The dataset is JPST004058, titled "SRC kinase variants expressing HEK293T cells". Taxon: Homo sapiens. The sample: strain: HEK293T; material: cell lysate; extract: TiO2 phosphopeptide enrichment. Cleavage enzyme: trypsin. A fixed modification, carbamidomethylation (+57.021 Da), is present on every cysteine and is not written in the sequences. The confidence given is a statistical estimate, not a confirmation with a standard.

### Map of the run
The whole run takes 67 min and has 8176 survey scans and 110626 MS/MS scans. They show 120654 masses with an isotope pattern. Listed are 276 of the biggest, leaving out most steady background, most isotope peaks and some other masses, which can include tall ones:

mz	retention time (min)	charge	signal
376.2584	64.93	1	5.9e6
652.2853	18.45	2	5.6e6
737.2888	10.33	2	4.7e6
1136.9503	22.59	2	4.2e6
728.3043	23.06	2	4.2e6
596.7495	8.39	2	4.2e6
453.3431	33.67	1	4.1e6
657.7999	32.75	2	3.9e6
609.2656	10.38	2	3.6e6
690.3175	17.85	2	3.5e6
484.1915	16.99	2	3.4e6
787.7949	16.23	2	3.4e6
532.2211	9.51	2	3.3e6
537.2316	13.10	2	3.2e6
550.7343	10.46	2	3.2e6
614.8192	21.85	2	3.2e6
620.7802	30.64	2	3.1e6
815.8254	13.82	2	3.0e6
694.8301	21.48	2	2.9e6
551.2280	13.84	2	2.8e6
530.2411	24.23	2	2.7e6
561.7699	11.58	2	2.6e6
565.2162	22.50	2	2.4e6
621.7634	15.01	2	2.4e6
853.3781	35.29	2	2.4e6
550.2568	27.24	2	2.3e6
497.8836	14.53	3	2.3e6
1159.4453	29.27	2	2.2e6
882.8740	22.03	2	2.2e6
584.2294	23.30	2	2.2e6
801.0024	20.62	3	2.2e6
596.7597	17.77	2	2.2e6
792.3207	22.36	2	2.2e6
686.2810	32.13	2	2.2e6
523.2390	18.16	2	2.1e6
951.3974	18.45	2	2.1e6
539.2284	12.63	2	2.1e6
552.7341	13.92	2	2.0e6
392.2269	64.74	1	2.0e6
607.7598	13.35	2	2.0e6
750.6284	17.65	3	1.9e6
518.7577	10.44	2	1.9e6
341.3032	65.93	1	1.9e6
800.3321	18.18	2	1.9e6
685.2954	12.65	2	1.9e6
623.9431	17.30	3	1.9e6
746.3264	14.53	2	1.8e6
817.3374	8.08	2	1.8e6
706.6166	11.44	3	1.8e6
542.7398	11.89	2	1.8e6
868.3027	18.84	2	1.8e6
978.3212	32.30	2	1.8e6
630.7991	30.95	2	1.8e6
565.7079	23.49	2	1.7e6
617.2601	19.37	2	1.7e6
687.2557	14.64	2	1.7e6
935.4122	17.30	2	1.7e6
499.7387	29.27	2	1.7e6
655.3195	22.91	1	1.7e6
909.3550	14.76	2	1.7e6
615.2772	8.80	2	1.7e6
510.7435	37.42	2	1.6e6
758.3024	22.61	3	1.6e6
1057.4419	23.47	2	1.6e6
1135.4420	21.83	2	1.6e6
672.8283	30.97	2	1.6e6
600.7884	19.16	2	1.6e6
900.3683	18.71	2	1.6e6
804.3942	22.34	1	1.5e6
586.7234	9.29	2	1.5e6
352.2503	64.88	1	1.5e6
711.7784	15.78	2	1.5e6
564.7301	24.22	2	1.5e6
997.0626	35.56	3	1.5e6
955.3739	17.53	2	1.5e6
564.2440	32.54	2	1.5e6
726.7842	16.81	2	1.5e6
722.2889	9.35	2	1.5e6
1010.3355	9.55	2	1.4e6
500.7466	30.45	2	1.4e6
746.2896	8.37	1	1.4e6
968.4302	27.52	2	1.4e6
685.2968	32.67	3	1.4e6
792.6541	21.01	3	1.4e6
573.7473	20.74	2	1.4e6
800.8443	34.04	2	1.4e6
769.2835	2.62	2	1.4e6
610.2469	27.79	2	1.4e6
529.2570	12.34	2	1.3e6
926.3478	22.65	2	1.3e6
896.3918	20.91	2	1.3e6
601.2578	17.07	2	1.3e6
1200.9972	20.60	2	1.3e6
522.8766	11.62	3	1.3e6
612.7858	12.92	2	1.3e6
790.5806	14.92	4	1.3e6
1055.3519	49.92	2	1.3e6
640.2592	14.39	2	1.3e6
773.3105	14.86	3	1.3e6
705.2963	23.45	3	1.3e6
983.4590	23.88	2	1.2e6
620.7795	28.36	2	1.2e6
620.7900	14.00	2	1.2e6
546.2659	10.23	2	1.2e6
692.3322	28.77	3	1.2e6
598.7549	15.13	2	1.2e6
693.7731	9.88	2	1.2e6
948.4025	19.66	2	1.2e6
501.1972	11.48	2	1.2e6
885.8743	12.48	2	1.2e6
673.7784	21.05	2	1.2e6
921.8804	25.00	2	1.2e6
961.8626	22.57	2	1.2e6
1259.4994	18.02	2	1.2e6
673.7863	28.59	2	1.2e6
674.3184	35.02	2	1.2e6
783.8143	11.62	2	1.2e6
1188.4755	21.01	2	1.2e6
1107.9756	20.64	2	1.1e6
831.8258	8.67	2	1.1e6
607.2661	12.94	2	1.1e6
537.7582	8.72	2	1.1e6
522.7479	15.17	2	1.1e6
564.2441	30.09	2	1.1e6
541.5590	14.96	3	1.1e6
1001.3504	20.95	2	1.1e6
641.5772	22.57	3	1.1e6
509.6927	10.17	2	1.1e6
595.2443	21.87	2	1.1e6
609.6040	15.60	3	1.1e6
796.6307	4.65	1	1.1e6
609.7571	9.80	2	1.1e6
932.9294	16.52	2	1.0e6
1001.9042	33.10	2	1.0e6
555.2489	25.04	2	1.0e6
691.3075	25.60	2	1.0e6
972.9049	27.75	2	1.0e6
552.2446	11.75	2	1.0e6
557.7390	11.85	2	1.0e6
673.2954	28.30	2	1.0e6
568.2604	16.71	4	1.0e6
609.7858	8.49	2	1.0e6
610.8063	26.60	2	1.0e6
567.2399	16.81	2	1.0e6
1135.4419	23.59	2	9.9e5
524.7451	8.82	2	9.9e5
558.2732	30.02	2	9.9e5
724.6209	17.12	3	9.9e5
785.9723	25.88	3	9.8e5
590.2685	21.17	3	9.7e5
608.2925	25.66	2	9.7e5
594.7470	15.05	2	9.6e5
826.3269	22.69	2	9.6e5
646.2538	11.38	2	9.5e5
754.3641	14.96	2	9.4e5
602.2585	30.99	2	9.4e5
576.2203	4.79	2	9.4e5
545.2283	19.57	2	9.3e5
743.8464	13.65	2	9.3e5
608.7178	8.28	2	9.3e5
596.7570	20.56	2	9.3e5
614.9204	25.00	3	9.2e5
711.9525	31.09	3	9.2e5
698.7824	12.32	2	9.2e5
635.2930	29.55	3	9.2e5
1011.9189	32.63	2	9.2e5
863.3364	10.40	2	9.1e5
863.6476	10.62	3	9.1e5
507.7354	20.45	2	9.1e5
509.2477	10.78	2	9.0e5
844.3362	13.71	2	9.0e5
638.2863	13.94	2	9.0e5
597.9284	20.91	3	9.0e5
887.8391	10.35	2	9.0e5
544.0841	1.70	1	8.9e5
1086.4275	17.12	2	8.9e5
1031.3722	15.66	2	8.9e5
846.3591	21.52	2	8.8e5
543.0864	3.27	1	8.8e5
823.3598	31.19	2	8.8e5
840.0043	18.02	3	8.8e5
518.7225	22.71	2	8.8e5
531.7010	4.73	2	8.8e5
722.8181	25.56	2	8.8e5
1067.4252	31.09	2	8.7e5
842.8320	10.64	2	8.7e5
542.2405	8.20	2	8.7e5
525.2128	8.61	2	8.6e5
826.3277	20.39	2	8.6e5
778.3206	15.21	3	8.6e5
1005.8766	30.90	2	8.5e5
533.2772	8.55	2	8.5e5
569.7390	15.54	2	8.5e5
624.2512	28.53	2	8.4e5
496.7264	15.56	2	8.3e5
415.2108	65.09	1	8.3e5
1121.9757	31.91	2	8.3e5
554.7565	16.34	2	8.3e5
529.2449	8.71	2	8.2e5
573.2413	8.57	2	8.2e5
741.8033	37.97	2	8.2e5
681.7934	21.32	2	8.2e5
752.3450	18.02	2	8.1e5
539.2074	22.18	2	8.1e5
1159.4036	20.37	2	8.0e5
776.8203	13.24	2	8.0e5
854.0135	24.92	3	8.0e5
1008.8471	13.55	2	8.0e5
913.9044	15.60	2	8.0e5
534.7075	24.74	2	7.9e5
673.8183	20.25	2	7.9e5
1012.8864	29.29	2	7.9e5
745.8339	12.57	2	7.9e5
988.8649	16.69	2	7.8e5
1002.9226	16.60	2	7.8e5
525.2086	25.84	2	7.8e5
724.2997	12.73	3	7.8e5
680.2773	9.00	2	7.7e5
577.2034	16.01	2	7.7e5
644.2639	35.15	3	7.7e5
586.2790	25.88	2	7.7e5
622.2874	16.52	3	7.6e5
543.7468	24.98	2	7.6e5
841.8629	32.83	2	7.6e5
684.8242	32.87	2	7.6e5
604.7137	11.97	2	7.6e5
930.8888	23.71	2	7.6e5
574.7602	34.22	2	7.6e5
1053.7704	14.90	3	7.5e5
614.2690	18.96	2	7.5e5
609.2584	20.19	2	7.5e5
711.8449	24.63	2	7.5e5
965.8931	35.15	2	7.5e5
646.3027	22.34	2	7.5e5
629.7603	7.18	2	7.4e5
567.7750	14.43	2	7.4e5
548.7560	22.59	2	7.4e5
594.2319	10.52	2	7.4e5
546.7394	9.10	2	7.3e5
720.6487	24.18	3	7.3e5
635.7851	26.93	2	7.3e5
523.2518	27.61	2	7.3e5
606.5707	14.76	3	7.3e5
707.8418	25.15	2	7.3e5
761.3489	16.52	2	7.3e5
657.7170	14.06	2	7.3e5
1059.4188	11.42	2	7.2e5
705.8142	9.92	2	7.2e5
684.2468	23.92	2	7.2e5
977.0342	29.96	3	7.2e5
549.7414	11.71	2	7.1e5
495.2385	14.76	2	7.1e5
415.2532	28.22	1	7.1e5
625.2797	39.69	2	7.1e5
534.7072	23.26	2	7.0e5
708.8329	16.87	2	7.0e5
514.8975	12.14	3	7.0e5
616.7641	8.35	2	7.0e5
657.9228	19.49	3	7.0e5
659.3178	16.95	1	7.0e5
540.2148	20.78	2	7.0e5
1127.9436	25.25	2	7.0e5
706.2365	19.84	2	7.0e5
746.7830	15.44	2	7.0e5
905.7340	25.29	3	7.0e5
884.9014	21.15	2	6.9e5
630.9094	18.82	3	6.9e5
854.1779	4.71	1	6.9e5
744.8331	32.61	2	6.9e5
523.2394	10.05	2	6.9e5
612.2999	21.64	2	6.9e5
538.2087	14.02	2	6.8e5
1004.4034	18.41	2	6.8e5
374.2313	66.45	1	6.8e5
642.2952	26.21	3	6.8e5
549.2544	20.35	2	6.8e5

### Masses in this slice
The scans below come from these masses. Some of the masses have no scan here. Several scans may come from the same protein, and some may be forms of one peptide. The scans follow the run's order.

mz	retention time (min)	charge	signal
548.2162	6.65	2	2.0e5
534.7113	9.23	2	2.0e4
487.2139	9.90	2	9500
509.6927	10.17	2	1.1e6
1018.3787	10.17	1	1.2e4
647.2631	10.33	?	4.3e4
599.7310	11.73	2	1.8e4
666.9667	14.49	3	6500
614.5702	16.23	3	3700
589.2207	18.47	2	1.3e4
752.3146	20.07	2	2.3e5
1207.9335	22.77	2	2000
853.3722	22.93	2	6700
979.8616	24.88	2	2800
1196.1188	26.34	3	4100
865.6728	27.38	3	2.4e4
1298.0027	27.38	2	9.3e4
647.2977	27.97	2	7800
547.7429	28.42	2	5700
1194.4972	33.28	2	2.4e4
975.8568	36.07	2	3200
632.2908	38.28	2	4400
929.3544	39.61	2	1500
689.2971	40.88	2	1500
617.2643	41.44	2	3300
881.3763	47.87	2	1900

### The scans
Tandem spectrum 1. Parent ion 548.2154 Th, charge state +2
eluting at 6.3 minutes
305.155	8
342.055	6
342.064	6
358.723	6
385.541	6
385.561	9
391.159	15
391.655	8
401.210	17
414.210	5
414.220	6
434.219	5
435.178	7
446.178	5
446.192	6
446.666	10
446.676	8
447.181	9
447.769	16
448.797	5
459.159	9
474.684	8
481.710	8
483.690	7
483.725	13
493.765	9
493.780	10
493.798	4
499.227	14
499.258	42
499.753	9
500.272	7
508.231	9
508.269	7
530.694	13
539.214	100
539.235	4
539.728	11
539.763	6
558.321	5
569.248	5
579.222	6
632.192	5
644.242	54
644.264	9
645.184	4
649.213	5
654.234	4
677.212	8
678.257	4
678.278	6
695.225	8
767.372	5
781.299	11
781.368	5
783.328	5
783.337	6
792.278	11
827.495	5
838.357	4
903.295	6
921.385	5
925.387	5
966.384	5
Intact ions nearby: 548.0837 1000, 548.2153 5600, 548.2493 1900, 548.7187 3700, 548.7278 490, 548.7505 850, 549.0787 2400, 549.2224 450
Assigned peaks: 401.210 is y3+ +PER | 644.242 is y4+ +Y[+79.9663] | 781.299 is y5+ +H | 391.159 is y5++ | 966.384 is y7+ +GQ | 483.690 is y7++ | 695.225 is b5+ | 792.278 is b6+ +P | 446.178 is y6-H2O++ | 446.676 is y6-NH3++ | 474.684 is y7-H2O++ | 677.212 is b5-H2O+ | 903.295 is b7-H2O+ | 499.227 is parent-H3PO4++ | 539.214 is parent-H2O++ | 447.181 is y6-NH3++ iso1
ID: EGQHY[+79.9663]PER [95%]
Protein: Scaffold attachment factor B1 (SAFB, Q15424)

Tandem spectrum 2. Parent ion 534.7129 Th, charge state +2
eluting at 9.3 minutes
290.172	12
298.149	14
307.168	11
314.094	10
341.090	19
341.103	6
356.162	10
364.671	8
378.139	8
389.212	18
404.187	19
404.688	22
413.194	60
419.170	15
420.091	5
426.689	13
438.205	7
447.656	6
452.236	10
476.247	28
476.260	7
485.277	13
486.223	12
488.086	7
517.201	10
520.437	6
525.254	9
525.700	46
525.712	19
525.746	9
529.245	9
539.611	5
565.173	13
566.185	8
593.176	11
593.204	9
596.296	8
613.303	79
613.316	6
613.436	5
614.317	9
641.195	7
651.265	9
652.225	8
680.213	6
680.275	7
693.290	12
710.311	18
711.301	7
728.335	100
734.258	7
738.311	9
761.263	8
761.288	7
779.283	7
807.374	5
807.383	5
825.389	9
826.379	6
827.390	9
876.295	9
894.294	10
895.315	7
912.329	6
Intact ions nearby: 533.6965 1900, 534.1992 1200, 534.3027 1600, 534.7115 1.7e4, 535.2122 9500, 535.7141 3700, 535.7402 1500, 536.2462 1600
Assigned peaks: 389.212 is y3+ +VDR | 476.247 is y4+ +S | 613.303 is y5+ +H | 728.335 is y6+ +D | 364.671 is y6++ | 825.389 is y7+ +P | 413.194 is y7++ | 341.090 is b2+ +Y[+79.9663]P | 593.176 is b4+ +DH | 680.213 is b5+ +S | 779.283 is b6+ +V | 894.294 is b7+ +D | 447.656 is b7++ | 298.149 is y5-H2O++ | 710.311 is y6-H2O+ | 711.301 is y6-NH3+ | 356.162 is y6-NH3++ | 807.374 is y7-H2O+ | 404.187 is y7-H2O++ | 404.688 is y7-NH3++ | 761.263 is b6-H2O+ | 876.295 is b7-H2O+ | 525.700 is parent-H2O++
ID: Y[+79.9663]PDHSVDR [99%]
Protein: Scaffold attachment factor B1 (SAFB, Q15424)

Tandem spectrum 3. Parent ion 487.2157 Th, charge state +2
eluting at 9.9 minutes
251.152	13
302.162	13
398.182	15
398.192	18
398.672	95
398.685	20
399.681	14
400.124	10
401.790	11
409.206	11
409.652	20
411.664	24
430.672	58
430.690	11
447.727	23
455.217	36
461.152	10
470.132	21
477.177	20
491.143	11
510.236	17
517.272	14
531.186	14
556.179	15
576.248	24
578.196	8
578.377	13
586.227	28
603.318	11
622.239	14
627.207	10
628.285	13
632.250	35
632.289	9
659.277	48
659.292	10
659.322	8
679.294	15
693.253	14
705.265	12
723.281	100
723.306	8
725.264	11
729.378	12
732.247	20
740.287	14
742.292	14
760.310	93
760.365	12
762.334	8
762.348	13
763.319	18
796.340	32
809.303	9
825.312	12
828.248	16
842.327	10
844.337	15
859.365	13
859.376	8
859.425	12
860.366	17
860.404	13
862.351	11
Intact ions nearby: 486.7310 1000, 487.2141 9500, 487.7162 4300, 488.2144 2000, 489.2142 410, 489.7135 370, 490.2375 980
Assigned peaks: 477.177 is y3+ +Y[+79.9663]SK | 576.248 is y4+ +V | 723.281 is y5+ +M[+15.9949] | 430.672 is y6++ +H | 251.152 is b2+ +IH | 398.182 is b3+ +M[+15.9949] | 740.287 is b5+ +VY[+79.9663] | 705.265 is y5-H2O+ | 796.340 is y6-CH4SO+ | 842.327 is y6-H2O+ | 398.672 is y6-CH4SO++ | 763.319 is b6-CH4SO+ | 809.303 is b6-H2O+ | 455.217 is parent-CH4SO++ | 627.207 is internal HM[+15.9949]VY[+79.9663]
ID: IHM[+15.9949]VY[+79.9663]SK [99%]
Protein: U1 small nuclear ribonucleoprotein 70 kDa (SNRNP70, P08621)

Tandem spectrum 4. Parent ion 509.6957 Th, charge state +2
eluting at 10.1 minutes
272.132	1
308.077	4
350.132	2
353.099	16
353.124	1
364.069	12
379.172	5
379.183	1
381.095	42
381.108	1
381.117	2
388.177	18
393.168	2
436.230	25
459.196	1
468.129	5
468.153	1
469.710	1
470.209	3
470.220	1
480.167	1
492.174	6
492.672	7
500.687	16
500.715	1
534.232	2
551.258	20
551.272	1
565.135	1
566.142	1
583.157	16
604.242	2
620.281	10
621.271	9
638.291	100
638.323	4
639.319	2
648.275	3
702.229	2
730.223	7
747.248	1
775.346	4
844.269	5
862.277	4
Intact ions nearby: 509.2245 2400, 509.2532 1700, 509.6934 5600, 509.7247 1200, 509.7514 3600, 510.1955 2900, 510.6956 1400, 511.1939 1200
Assigned peaks: 436.230 is y3+ +FNR | 551.258 is y4+ +D | 638.291 is y5+ +S | 775.346 is y6+ +H | 388.177 is y6++ | 381.095 is b2+ +Y[+79.9663]H | 468.129 is b3+ +S | 583.157 is b4+ +D | 730.223 is b5+ +F | 844.269 is b6+ +N | 272.132 is y2-NH3+ | 534.232 is y4-NH3+ | 620.281 is y5-H2O+ | 379.172 is y6-H2O++ | 353.099 is a2+ | 702.229 is a5+ | 500.687 is parent-H2O++ | 350.132 is internal SDF
ID: Y[+79.9663]HSDFNR [99%]
Protein: Scaffold attachment factor B1 (SAFB, Q15424)

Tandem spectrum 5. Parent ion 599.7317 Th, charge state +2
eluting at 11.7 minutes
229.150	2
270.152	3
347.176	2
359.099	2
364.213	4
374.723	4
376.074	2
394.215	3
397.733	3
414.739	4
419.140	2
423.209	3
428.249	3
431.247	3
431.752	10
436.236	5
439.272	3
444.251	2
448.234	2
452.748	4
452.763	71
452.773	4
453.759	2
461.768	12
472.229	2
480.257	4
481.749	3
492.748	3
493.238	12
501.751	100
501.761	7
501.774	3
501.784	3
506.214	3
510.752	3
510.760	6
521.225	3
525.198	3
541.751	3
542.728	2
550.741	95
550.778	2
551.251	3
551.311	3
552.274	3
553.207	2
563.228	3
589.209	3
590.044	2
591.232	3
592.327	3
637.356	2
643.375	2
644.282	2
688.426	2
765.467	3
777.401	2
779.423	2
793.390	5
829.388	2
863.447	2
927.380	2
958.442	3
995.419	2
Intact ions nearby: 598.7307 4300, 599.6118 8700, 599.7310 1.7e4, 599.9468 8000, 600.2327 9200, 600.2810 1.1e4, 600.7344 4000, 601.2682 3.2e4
Assigned peaks: none made
ID: unidentified

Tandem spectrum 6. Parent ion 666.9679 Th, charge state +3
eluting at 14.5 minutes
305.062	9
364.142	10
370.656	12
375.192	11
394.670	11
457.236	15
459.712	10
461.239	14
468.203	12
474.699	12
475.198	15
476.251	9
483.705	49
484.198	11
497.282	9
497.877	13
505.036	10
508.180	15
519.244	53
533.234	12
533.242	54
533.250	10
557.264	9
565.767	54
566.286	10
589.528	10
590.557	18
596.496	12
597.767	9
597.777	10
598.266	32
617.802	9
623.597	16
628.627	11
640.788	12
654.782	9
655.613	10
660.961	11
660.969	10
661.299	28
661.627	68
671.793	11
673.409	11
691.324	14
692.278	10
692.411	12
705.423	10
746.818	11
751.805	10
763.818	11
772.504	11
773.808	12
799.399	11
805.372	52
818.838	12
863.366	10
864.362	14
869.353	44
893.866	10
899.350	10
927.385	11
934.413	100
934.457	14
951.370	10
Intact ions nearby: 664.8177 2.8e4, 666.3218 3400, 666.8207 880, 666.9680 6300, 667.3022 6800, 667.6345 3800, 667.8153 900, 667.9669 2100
Assigned peaks: 691.324 is y6+ | 805.372 is y7+ +N | 934.413 is y8+ +E | 565.767 is y10++ +PV | 751.805 is y12++ +Y[+79.9663]E | 497.282 is b4+ | 370.656 is b5++ +Y[+79.9663] | 869.353 is b6+ +E | 483.705 is b7++ +P | 533.242 is b8++ +V | 597.767 is b9++ +E | 654.782 is b10++ +N | 457.236 is y4-H2O+ | 394.670 is y7-NH3++ | 557.264 is y10-NH3++ | 474.699 is b7-H2O++ | 475.198 is b7-NH3++ | 818.838 is b13-NH3++ | 660.961 is parent-H2O+++ | 661.299 is parent-NH3+++
ID: RKPDY[+79.9663]EPVENTDEAQK [90%]
Protein: ADP-ribosylation factor GTPase-activating protein 3 (ARFGAP3, Q9NP61)

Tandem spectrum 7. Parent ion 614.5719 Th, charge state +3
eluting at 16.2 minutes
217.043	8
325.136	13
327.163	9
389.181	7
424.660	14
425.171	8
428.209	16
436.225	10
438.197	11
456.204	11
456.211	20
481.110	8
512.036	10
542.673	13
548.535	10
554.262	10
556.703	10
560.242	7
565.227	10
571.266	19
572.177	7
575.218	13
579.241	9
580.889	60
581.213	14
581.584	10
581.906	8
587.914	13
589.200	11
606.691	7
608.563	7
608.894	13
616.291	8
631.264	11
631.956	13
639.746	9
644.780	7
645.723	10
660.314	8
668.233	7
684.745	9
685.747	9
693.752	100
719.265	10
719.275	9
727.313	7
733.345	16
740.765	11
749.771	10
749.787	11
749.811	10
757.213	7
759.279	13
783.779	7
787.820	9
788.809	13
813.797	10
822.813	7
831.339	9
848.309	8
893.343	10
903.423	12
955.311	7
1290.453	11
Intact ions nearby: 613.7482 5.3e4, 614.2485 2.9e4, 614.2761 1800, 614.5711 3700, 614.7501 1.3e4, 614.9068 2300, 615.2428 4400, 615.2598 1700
Assigned peaks: 719.275 is y5+ | 848.309 is y6+ +E | 424.660 is y6++ | 693.752 is y10++ | 548.535 is y13+++ +GAE | 580.889 is y14+++ +P | 327.163 is b4+ | 456.211 is b5+ +E | 684.745 is y10-H2O++ | 749.771 is y11-NH3++ | 813.797 is y13-NH3++ | 438.197 is b5-H2O+ | 733.345 is b8-H2O+ | 581.906 is parent-H3PO4+++ | 608.563 is parent-H2O+++ | 608.894 is parent-NH3+++ | 668.233 is internal PPTY[+79.9663]E
ID: TPGAEPPTY[+79.9663]ECSHCR [85%]
Protein: Zinc finger and BTB domain-containing protein 45 (ZBTB45, Q96K62)

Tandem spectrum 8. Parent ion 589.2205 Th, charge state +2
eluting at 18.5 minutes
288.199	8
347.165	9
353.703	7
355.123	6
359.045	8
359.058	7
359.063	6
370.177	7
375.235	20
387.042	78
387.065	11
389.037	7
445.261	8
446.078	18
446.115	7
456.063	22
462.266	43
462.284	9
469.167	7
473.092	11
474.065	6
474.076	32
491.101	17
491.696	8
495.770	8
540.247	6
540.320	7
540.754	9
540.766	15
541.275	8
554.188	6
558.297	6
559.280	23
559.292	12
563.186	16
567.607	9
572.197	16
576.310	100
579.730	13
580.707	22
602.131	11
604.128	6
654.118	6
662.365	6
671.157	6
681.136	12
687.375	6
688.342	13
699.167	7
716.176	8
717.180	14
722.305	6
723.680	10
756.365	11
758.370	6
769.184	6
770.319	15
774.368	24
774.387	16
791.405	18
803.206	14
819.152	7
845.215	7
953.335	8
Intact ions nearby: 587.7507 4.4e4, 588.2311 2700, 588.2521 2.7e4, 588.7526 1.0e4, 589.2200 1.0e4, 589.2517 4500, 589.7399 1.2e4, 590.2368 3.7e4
Assigned peaks: 288.199 is y2+ +LR | 375.235 is y3+ +S | 462.266 is y4+ +S | 716.176 is b5+ | 803.206 is b6+ +S | 580.707 is parent-NH3++
ID: AYS[+79.9663]FS[+79.9663]SSLR [45%] or AY[+79.9663]S[+79.9663]FSSSLR [30%] or AY[+79.9663]SFS[+79.9663]SSLR [10%]
Same sequence; the site is what is uncertain.
Protein: Zinc finger protein 77 (ZNF77, Q15935)

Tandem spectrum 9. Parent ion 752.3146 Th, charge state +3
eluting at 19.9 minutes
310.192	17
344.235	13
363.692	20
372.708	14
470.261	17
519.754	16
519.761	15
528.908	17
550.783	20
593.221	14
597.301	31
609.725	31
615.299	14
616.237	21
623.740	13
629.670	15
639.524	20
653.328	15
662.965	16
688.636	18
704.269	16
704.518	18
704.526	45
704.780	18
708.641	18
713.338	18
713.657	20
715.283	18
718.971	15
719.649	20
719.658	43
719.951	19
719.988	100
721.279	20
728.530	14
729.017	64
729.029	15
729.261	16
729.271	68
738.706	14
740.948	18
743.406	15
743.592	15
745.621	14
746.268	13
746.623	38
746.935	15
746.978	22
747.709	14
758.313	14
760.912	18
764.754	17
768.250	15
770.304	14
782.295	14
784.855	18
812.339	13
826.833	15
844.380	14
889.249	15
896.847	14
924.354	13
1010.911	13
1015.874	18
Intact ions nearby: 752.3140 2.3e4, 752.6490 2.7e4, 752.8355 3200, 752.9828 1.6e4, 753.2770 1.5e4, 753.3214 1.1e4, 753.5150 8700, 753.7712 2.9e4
Assigned peaks: 310.192 is y5++ | 597.301 is y10++ | 609.725 is b9++ | 470.261 is y9-H3PO4++ | 719.658 is parent-H3PO4+++ | 719.988 is parent-H3PO4+++ iso1
ID: DDTSRY[+79.9663]DERPGPS[+79.9663]PLPHR [45%] or DDTS[+79.9663]RYDERPGPS[+79.9663]PLPHR [5%]
Same sequence; the site is what is uncertain.
Protein: U1 small nuclear ribonucleoprotein 70 kDa (SNRNP70, P08621), if the peptide is right

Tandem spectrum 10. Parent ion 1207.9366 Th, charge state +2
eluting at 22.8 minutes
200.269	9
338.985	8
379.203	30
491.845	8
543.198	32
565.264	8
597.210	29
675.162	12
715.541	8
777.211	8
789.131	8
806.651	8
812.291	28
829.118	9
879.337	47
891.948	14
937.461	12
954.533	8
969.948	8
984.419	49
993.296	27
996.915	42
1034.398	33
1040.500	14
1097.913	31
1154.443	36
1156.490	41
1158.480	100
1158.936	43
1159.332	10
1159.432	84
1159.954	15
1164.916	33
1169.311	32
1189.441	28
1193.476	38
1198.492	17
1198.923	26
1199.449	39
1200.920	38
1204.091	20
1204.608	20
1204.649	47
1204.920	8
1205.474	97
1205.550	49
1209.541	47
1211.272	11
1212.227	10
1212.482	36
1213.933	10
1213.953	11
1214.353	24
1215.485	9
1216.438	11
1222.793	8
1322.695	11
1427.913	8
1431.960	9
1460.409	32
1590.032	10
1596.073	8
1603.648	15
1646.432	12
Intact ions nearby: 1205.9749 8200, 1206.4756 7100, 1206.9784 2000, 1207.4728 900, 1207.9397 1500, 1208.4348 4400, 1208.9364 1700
Assigned peaks: 379.203 is y3+ +MTK | 937.461 is y8+ | 1603.648 is y14+ | 675.162 is b6+ | 1460.409 is b13-H2O+ | 1158.936 is parent-H3PO4++ | 1198.923 is parent-H2O++ | 1159.432 is parent-H3PO4++ iso1
ID: Y[+79.9663]GGDSDHPS[+79.9663]DGETSVQPM[+15.9949]MTK [30%] or YGGDS[+79.9663]DHPS[+79.9663]DGETSVQPM[+15.9949]MTK [10%]
Same sequence; the site is what is uncertain.
Protein: Microprocessor complex subunit DGCR8 (DGCR8, Q8WYQ5), if the peptide is right

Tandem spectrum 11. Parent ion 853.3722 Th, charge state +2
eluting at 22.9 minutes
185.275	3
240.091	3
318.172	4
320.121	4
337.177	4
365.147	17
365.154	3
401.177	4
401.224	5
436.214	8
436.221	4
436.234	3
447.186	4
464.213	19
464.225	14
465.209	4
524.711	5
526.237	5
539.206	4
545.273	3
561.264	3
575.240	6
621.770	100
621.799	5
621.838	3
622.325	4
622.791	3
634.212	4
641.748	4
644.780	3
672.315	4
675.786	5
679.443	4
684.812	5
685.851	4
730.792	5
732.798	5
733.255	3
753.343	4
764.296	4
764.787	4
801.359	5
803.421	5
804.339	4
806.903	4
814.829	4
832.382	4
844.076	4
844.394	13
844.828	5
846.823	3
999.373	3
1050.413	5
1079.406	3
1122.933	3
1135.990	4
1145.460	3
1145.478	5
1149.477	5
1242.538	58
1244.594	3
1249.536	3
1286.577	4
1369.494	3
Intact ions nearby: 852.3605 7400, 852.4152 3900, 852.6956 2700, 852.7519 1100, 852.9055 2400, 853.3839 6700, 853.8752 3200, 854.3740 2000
Assigned peaks: 524.711 is y8++ | 1145.478 is y9+ +P | 1242.538 is y10+ +P | 621.770 is y10++ | 365.147 is b3+ +SNY | 464.213 is b4+ +V | 561.264 is b5+ +P | 447.186 is b4-NH3+ | 436.221 is a4+
ID: SNYVPPPETY[+79.9663]TTEK [85%]
Protein: UPF0690 protein C1orf52 (C1orf52, Q8N6N3)

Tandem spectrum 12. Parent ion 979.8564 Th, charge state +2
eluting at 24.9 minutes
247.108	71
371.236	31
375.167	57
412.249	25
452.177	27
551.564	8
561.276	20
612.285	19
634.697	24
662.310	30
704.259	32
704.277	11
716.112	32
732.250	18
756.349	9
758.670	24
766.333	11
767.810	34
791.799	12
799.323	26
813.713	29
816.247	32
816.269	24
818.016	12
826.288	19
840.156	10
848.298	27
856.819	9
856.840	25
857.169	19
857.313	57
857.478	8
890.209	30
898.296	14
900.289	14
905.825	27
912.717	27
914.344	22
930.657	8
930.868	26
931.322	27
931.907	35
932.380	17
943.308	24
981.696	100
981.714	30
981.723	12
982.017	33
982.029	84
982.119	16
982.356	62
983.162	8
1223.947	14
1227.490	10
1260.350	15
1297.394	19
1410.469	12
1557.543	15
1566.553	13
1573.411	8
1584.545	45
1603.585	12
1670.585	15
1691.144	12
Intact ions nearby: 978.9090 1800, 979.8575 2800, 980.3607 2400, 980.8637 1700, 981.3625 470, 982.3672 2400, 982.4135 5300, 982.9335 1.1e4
Assigned peaks: 247.108 is y2+ +PM | 375.167 is y3+ +Q | 561.276 is y5+ +SV | 662.310 is y6+ +T | 1566.553 is y14+ | 732.250 is b7+ | 1297.394 is b12+ | 1584.545 is b15+ +TSV | 856.819 is b16++ +Q | 848.298 is b16-NH3++ | 704.259 is a7+ | 930.868 is parent-H3PO4++
ID: YGGDSDHPS[+79.9663]DGETSVQPM [50%]
Protein: Microprocessor complex subunit DGCR8 (DGCR8, Q8WYQ5), if the peptide is right

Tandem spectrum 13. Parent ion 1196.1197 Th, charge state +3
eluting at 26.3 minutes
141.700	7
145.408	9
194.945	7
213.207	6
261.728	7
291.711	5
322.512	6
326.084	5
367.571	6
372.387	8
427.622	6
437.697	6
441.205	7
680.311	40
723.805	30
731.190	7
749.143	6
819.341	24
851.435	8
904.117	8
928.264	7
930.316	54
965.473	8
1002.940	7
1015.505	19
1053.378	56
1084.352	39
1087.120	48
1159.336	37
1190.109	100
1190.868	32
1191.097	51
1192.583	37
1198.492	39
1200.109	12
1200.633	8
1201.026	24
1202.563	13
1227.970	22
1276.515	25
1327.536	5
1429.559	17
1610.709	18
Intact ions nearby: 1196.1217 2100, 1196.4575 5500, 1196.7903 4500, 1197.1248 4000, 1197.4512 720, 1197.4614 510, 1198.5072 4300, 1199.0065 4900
Assigned peaks: none made
ID: unassigned

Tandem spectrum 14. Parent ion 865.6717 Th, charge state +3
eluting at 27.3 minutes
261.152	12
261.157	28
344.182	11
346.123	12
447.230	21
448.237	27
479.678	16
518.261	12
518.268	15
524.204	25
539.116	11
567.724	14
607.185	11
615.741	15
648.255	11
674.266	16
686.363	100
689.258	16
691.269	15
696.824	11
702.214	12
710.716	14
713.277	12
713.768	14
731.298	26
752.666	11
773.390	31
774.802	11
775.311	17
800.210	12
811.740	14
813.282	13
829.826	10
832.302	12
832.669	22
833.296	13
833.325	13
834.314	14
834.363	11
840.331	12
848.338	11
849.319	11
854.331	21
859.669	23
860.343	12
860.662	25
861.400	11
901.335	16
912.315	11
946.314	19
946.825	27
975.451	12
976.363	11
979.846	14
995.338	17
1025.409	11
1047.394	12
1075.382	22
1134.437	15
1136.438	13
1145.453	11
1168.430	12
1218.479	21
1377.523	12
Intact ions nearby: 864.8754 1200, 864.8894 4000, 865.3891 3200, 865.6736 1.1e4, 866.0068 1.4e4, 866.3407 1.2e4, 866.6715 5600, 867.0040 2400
Assigned peaks: 261.157 is y2+ +NK | 447.230 is y3+ +W | 518.268 is y4+ +A | 686.363 is y6+ +PA | 773.390 is y7+ +S | 975.451 is y9+ +DS | 1218.479 is y10+ +Y[+79.9663] | 674.266 is y11++ +E | 731.298 is y12++ +N | 774.802 is y13++ +S | 976.363 is b9+ | 1047.394 is b10+ +A | 1134.437 is b11+ +S | 1377.523 is b13+ +NE | 829.826 is y15-H2O++ | 1145.453 is y21-NH3++ | 901.335 is b8-H2O+ | 859.669 is parent-H2O+++
ID: QCLEDSDAGASNEY[+79.9663]DSSPAAWNK [98%]
Protein: ATP-dependent DNA helicase Q1 (RECQL, P46063)

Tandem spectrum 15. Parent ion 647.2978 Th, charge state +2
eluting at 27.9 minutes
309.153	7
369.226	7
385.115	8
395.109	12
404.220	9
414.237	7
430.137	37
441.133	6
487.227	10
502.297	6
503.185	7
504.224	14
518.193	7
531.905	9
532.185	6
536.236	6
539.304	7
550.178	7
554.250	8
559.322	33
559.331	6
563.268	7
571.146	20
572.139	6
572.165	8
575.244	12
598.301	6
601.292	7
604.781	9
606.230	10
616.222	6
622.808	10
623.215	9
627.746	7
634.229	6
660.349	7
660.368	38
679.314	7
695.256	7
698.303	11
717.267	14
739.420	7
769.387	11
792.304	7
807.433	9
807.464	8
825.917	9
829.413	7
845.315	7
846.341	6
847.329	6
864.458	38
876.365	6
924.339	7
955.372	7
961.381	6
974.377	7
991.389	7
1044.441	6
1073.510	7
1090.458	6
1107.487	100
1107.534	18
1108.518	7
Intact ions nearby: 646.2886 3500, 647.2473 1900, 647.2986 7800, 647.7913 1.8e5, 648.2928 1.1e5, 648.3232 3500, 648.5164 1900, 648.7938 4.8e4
Assigned peaks: 502.297 is y5+ | 559.322 is y6+ +G | 660.368 is y7+ +T | 807.433 is y8+ +F | 404.220 is y8++ | 864.458 is y9+ +G | 1107.487 is y10+ +Y[+79.9663] | 554.250 is y10++ | 430.137 is b3+ +SVY[+79.9663] | 634.229 is b5+ +GF | 792.304 is b7+ +TG | 991.389 is b9+ +AQ | 1090.458 is b10+ +V | 414.237 is y4-NH3+ | 616.222 is b5-H2O+ | 717.267 is b6-H2O+ | 845.315 is b8-H2O+ | 974.377 is b9-NH3+ | 606.230 is a5+ | 598.301 is parent-H3PO4++
ID: SVY[+79.9663]GFTGAQVGK [99%]
Protein: DNA polymerase delta catalytic subunit (POLD1, P28340)

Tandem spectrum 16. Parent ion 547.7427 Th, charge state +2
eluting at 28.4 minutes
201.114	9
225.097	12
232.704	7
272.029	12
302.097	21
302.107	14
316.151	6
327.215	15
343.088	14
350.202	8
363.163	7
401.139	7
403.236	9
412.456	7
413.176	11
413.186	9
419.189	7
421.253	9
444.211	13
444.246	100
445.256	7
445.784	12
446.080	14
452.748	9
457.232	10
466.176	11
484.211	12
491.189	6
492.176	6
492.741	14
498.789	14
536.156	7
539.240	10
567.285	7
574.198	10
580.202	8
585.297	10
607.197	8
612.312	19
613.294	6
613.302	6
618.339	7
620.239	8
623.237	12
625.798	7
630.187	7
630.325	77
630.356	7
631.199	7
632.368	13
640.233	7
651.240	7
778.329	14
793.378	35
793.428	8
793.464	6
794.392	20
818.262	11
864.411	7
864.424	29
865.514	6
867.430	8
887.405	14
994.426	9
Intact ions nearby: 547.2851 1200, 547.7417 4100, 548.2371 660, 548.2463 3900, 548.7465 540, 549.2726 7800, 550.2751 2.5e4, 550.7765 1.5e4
Assigned peaks: 444.246 is y4+ | 630.325 is y5+ +W | 793.378 is y6+ +Y | 864.424 is y7+ +A | 302.097 is b3+ +DDA | 651.240 is b5+ +YW | 612.312 is y5-H2O+ | 613.294 is y5-NH3+ | 539.240 is parent-NH3++
ID: DDAYWPEAK [99%]
Protein: Scaffold attachment factor B1 (SAFB, Q15424)

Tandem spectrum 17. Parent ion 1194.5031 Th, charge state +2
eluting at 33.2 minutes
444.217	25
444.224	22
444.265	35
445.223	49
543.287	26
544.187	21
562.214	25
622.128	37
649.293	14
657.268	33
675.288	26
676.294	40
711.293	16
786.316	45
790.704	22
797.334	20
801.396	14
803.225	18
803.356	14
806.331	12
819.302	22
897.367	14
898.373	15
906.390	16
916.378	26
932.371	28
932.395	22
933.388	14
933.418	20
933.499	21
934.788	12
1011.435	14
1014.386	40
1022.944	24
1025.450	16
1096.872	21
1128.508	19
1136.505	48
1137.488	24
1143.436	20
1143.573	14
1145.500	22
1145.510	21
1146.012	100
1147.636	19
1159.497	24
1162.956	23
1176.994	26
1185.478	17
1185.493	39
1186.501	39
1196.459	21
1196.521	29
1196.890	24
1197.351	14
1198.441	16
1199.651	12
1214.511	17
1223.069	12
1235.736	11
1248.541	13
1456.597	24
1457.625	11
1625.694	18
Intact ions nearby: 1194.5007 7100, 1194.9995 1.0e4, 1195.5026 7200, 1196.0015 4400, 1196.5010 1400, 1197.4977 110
Assigned peaks: 444.217 is y4+ | 543.287 is y5+ +V | 797.334 is y7+ +SS[+79.9663] | 898.373 is y8+ +T | 1456.597 is y13+ | 675.288 is b6+ | 932.395 is b8+ +EQ | 562.214 is y10-H2O++ | 544.187 is b5-H2O+ | 657.268 is b6-H2O+ | 786.316 is b7-H2O+ | 1011.435 is b9-H2O+ | 1159.497 is b10-NH3+ | 1145.510 is parent-H3PO4++ | 1185.493 is parent-H2O++ | 444.224 is internal QPFA
ID: EESSELEQPFAQDTSS[+79.9663]VGPDR [50%] or EESSELEQPFAQDTS[+79.9663]SVGPDR [30%] or EESSELEQPFAQDT[+79.9663]SSVGPDR [10%]
Same sequence; the site is what is uncertain.
Protein: Scaffold attachment factor B1 (SAFB, Q15424) (or a close relative)

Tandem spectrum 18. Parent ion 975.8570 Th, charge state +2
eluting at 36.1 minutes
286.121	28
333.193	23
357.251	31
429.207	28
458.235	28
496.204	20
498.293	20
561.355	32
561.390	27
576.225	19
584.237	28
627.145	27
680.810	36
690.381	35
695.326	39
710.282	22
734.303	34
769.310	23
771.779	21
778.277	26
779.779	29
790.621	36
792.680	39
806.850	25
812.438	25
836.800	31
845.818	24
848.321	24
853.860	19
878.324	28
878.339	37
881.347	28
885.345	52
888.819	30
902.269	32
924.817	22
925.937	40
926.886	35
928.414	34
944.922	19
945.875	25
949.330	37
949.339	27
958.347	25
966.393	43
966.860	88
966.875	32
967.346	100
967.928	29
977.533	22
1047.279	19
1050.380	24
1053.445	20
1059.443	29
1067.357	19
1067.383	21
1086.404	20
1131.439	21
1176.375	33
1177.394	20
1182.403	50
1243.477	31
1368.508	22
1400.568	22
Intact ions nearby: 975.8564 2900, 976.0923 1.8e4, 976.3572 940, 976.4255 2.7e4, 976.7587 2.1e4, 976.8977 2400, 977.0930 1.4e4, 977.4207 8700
Assigned peaks: 333.193 is y2+ +WK | 576.225 is y3+ +Y[+79.9663] | 778.277 is y5+ +DS | 1067.383 is y8+ +DSS | 1182.403 is y9+ +D | 771.779 is y12++ +SSW | 888.819 is y14++ +SF | 496.204 is b5+ | 769.310 is b7+ +SW | 1086.404 is b10+ +DDS | 836.800 is y13-NH3++ | 926.886 is parent-H3PO4++ | 966.860 is parent-H2O++ | 967.346 is parent-NH3++
ID: SSSFSSWDDSSDSY[+79.9663]WK [98%]
Protein: ADP-ribosylation factor GTPase-activating protein 3 (ARFGAP3, Q9NP61)

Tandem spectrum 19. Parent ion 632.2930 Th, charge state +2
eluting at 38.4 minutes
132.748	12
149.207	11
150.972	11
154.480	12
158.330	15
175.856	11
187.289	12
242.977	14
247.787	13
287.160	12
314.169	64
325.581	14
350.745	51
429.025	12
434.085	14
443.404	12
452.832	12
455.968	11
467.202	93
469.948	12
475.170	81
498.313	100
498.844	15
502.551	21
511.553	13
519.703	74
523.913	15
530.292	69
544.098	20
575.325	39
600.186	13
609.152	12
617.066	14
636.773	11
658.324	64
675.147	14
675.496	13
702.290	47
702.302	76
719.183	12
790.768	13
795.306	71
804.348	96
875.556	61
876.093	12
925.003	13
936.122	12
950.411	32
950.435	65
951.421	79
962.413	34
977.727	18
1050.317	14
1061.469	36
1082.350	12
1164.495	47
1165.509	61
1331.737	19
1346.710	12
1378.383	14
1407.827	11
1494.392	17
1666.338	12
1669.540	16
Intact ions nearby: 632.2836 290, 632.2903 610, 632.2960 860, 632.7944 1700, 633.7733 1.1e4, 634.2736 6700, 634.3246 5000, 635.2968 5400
Assigned peaks: 475.170 is y3+ +GY[+79.9663]R | 702.302 is y5+ +NL | 950.411 is y7+ +FT | 1164.495 is y9+ +DV | 314.169 is b3+ +VDV | 467.202 is y7-NH3++ | 658.324 is b6-H2O+
ID: VDVFTNLGY[+79.9663]R [90%]
Protein: THO complex subunit 6 (THOC6, Q86W42)

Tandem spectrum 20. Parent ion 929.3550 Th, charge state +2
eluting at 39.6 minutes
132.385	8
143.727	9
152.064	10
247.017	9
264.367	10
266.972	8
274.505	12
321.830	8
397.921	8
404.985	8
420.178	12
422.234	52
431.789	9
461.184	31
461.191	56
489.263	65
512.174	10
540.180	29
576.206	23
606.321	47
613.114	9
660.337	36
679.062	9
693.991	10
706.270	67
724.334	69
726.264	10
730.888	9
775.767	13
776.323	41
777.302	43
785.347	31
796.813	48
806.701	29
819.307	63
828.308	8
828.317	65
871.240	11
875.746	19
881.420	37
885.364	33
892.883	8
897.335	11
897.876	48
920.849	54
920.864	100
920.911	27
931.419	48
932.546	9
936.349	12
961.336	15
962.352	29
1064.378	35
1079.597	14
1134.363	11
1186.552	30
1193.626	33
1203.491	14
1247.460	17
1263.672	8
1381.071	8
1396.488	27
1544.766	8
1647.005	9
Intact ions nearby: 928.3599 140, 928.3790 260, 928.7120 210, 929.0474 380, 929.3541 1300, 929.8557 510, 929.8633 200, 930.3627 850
Assigned peaks: 461.184 is y3+ +Y[+79.9663]AK | 576.206 is y4+ +D | 776.323 is y6+ +SL | 1247.460 is y9+ +IY[+79.9663]D | 726.264 is y11++ +GM[+15.9949] | 828.308 is y13++ +GF | 724.334 is b7+ | 819.307 is y13-H2O++ | 660.337 is b7-CH4SO+ | 1064.378 is b9-H2O+ | 920.849 is parent-NH3++
ID: TTGFGM[+15.9949]IY[+79.9663]DSLDY[+79.9663]AK [99%]
Protein: Small ribosomal subunit protein eS24 (RPS24, P62847)

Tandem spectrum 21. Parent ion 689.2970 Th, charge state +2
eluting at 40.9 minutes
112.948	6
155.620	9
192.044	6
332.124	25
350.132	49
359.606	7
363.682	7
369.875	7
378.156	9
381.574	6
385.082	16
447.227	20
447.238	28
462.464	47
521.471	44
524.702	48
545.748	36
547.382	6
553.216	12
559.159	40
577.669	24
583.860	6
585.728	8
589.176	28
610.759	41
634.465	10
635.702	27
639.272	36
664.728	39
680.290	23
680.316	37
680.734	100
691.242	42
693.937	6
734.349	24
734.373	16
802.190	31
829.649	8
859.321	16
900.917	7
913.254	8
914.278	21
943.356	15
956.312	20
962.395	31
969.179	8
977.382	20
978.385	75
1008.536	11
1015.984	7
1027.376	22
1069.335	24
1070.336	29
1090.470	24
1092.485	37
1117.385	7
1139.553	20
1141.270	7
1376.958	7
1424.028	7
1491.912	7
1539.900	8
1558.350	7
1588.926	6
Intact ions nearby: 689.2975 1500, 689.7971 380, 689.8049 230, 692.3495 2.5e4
Assigned peaks: 447.238 is y4+ | 734.373 is y6+ +TW | 977.382 is y7+ +Y[+79.9663] | 1090.470 is y8+ +L | 545.748 is y8++ | 680.290 is parent-H2O++
ID: TGELY[+79.9663]TWGWGK [90%]
Protein: RCC1 domain-containing protein 1 (RCCD1, A6NED2)

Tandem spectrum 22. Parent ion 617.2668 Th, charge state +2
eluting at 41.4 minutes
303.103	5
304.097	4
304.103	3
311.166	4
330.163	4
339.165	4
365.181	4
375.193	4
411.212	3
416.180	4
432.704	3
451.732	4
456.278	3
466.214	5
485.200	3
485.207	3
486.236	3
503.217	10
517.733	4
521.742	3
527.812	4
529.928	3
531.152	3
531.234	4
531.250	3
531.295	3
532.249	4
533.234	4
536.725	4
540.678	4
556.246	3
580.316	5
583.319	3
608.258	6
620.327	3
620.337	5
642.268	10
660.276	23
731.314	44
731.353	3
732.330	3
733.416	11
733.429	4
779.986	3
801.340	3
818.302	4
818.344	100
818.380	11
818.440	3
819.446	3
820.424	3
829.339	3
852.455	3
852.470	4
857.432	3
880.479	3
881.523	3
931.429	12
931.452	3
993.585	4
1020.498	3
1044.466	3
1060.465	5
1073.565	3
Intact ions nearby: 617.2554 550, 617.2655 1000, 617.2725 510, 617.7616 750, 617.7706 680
Assigned peaks: 531.234 is y3+ +Y[+79.9663]LR | 660.276 is y4+ +E | 731.314 is y5+ +A | 818.344 is y6+ +S | 931.429 is y7+ +L | 466.214 is y7++ | 1060.465 is y8+ +E | 303.103 is b2+ +[+42.0106]-ME | 416.180 is b3+ +L | 503.217 is b4+ +S | 642.268 is y4-H2O+ | 521.742 is y8-H2O++ | 485.207 is b4-H2O+ | 556.246 is b5-H2O+ | 608.258 is parent-H2O++ | 330.163 is internal ELS | 531.152 is internal SAEY[+79.9663]
ID: [+42.0106]-MELSAEY[+79.9663]LR [99%]
Protein: BolA-like protein 2 (BOLA2, Q9H3K6)

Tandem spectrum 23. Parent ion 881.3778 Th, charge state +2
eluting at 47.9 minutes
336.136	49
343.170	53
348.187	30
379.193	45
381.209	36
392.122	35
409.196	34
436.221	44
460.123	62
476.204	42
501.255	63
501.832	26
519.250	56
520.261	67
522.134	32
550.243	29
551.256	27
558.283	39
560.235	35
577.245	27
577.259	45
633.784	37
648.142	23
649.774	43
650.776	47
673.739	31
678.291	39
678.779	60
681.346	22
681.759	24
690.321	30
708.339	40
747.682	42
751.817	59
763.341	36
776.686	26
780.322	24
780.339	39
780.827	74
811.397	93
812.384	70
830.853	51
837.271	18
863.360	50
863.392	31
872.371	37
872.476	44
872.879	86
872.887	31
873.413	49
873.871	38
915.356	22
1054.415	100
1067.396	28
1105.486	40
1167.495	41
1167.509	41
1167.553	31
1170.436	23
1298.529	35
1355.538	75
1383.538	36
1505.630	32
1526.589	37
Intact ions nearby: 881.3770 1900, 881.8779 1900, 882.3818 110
Assigned peaks: 381.209 is y3+ +YAK | 811.397 is y7+ | 1054.415 is y8+ +Y[+79.9663] | 1167.495 is y9+ +I | 1298.529 is y10+ +M | 649.774 is y10++ | 1355.538 is y11+ +G | 678.291 is y11++ | 751.817 is y12++ +F | 780.322 is y13++ +G | 830.853 is y14++ +T | 708.339 is b7+ | 577.245 is b6-H2O+ | 690.321 is b7-H2O+ | 1526.589 is b13-H2O+ | 872.371 is parent-H2O++ | 872.879 is parent-NH3++ | 336.136 is internal FGM
ID: TTGFGMIY[+79.9663]DSLDYAK [98%]
Protein: Small ribosomal subunit protein eS24 (RPS24, P62847)

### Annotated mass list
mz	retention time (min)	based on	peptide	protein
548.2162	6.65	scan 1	EGQHY[+79.9663]PER	SAFB
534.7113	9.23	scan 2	Y[+79.9663]PDHSVDR	SAFB
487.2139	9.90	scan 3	IHM[+15.9949]VY[+79.9663]SK	SNRNP70
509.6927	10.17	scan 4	Y[+79.9663]HSDFNR	SAFB
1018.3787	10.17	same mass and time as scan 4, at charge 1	Y[+79.9663]HSDFNR	SAFB
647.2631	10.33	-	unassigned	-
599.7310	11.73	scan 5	unassigned	-
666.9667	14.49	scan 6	RKPDY[+79.9663]EPVENTDEAQK	ARFGAP3
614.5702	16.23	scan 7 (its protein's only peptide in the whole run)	TPGAEPPTY[+79.9663]ECSHCR	ZBTB45 (rests on one peptide)
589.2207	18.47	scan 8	AYS[+79.9663]FS[+79.9663]SSLR (site uncertain)	ZNF77
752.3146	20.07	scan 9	DDTSRY[+79.9663]DERPGPS[+79.9663]PLPHR (only a guess)	SNRNP70, if the peptide is right
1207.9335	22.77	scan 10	Y[+79.9663]GGDSDHPS[+79.9663]DGETSVQPM[+15.9949]MTK (only a guess)	DGCR8, if the peptide is right
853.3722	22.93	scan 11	SNYVPPPETY[+79.9663]TTEK	C1orf52
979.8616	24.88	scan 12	YGGDSDHPS[+79.9663]DGETSVQPM (uncertain)	DGCR8, if the peptide is right
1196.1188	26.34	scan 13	unassigned	-
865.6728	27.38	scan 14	QCLEDSDAGASNEY[+79.9663]DSSPAAWNK	RECQL
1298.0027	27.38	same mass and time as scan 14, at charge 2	QCLEDSDAGASNEY[+79.9663]DSSPAAWNK	RECQL
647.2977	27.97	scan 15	SVY[+79.9663]GFTGAQVGK	POLD1
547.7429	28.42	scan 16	DDAYWPEAK	SAFB
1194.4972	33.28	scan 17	EESSELEQPFAQDTSS[+79.9663]VGPDR (site uncertain)	SAFB (or a close relative)
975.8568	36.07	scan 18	SSSFSSWDDSSDSY[+79.9663]WK	ARFGAP3
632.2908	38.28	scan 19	VDVFTNLGY[+79.9663]R	THOC6
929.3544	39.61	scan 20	TTGFGM[+15.9949]IY[+79.9663]DSLDY[+79.9663]AK	RPS24
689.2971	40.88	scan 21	TGELY[+79.9663]TWGWGK	RCCD1
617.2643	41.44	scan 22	[+42.0106]-MELSAEY[+79.9663]LR	BOLA2
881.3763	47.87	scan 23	TTGFGMIY[+79.9663]DSLDYAK	RPS24

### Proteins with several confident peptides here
- Scans 1, 2, 4, 16 and 17: 5 peptides of Scaffold attachment factor B1 (SAFB, Q15424). These scans cover residues 232-252, 720-728, 736-742, 757-764 and 776-783 of its 915 residues. 1 of the peptides could also come from a close relative.
- Scans 6 and 18: 2 peptides of ADP-ribosylation factor GTPase-activating protein 3 (ARFGAP3, Q9NP61). These scans cover residues 365-380 and 404-419 of its 516 residues.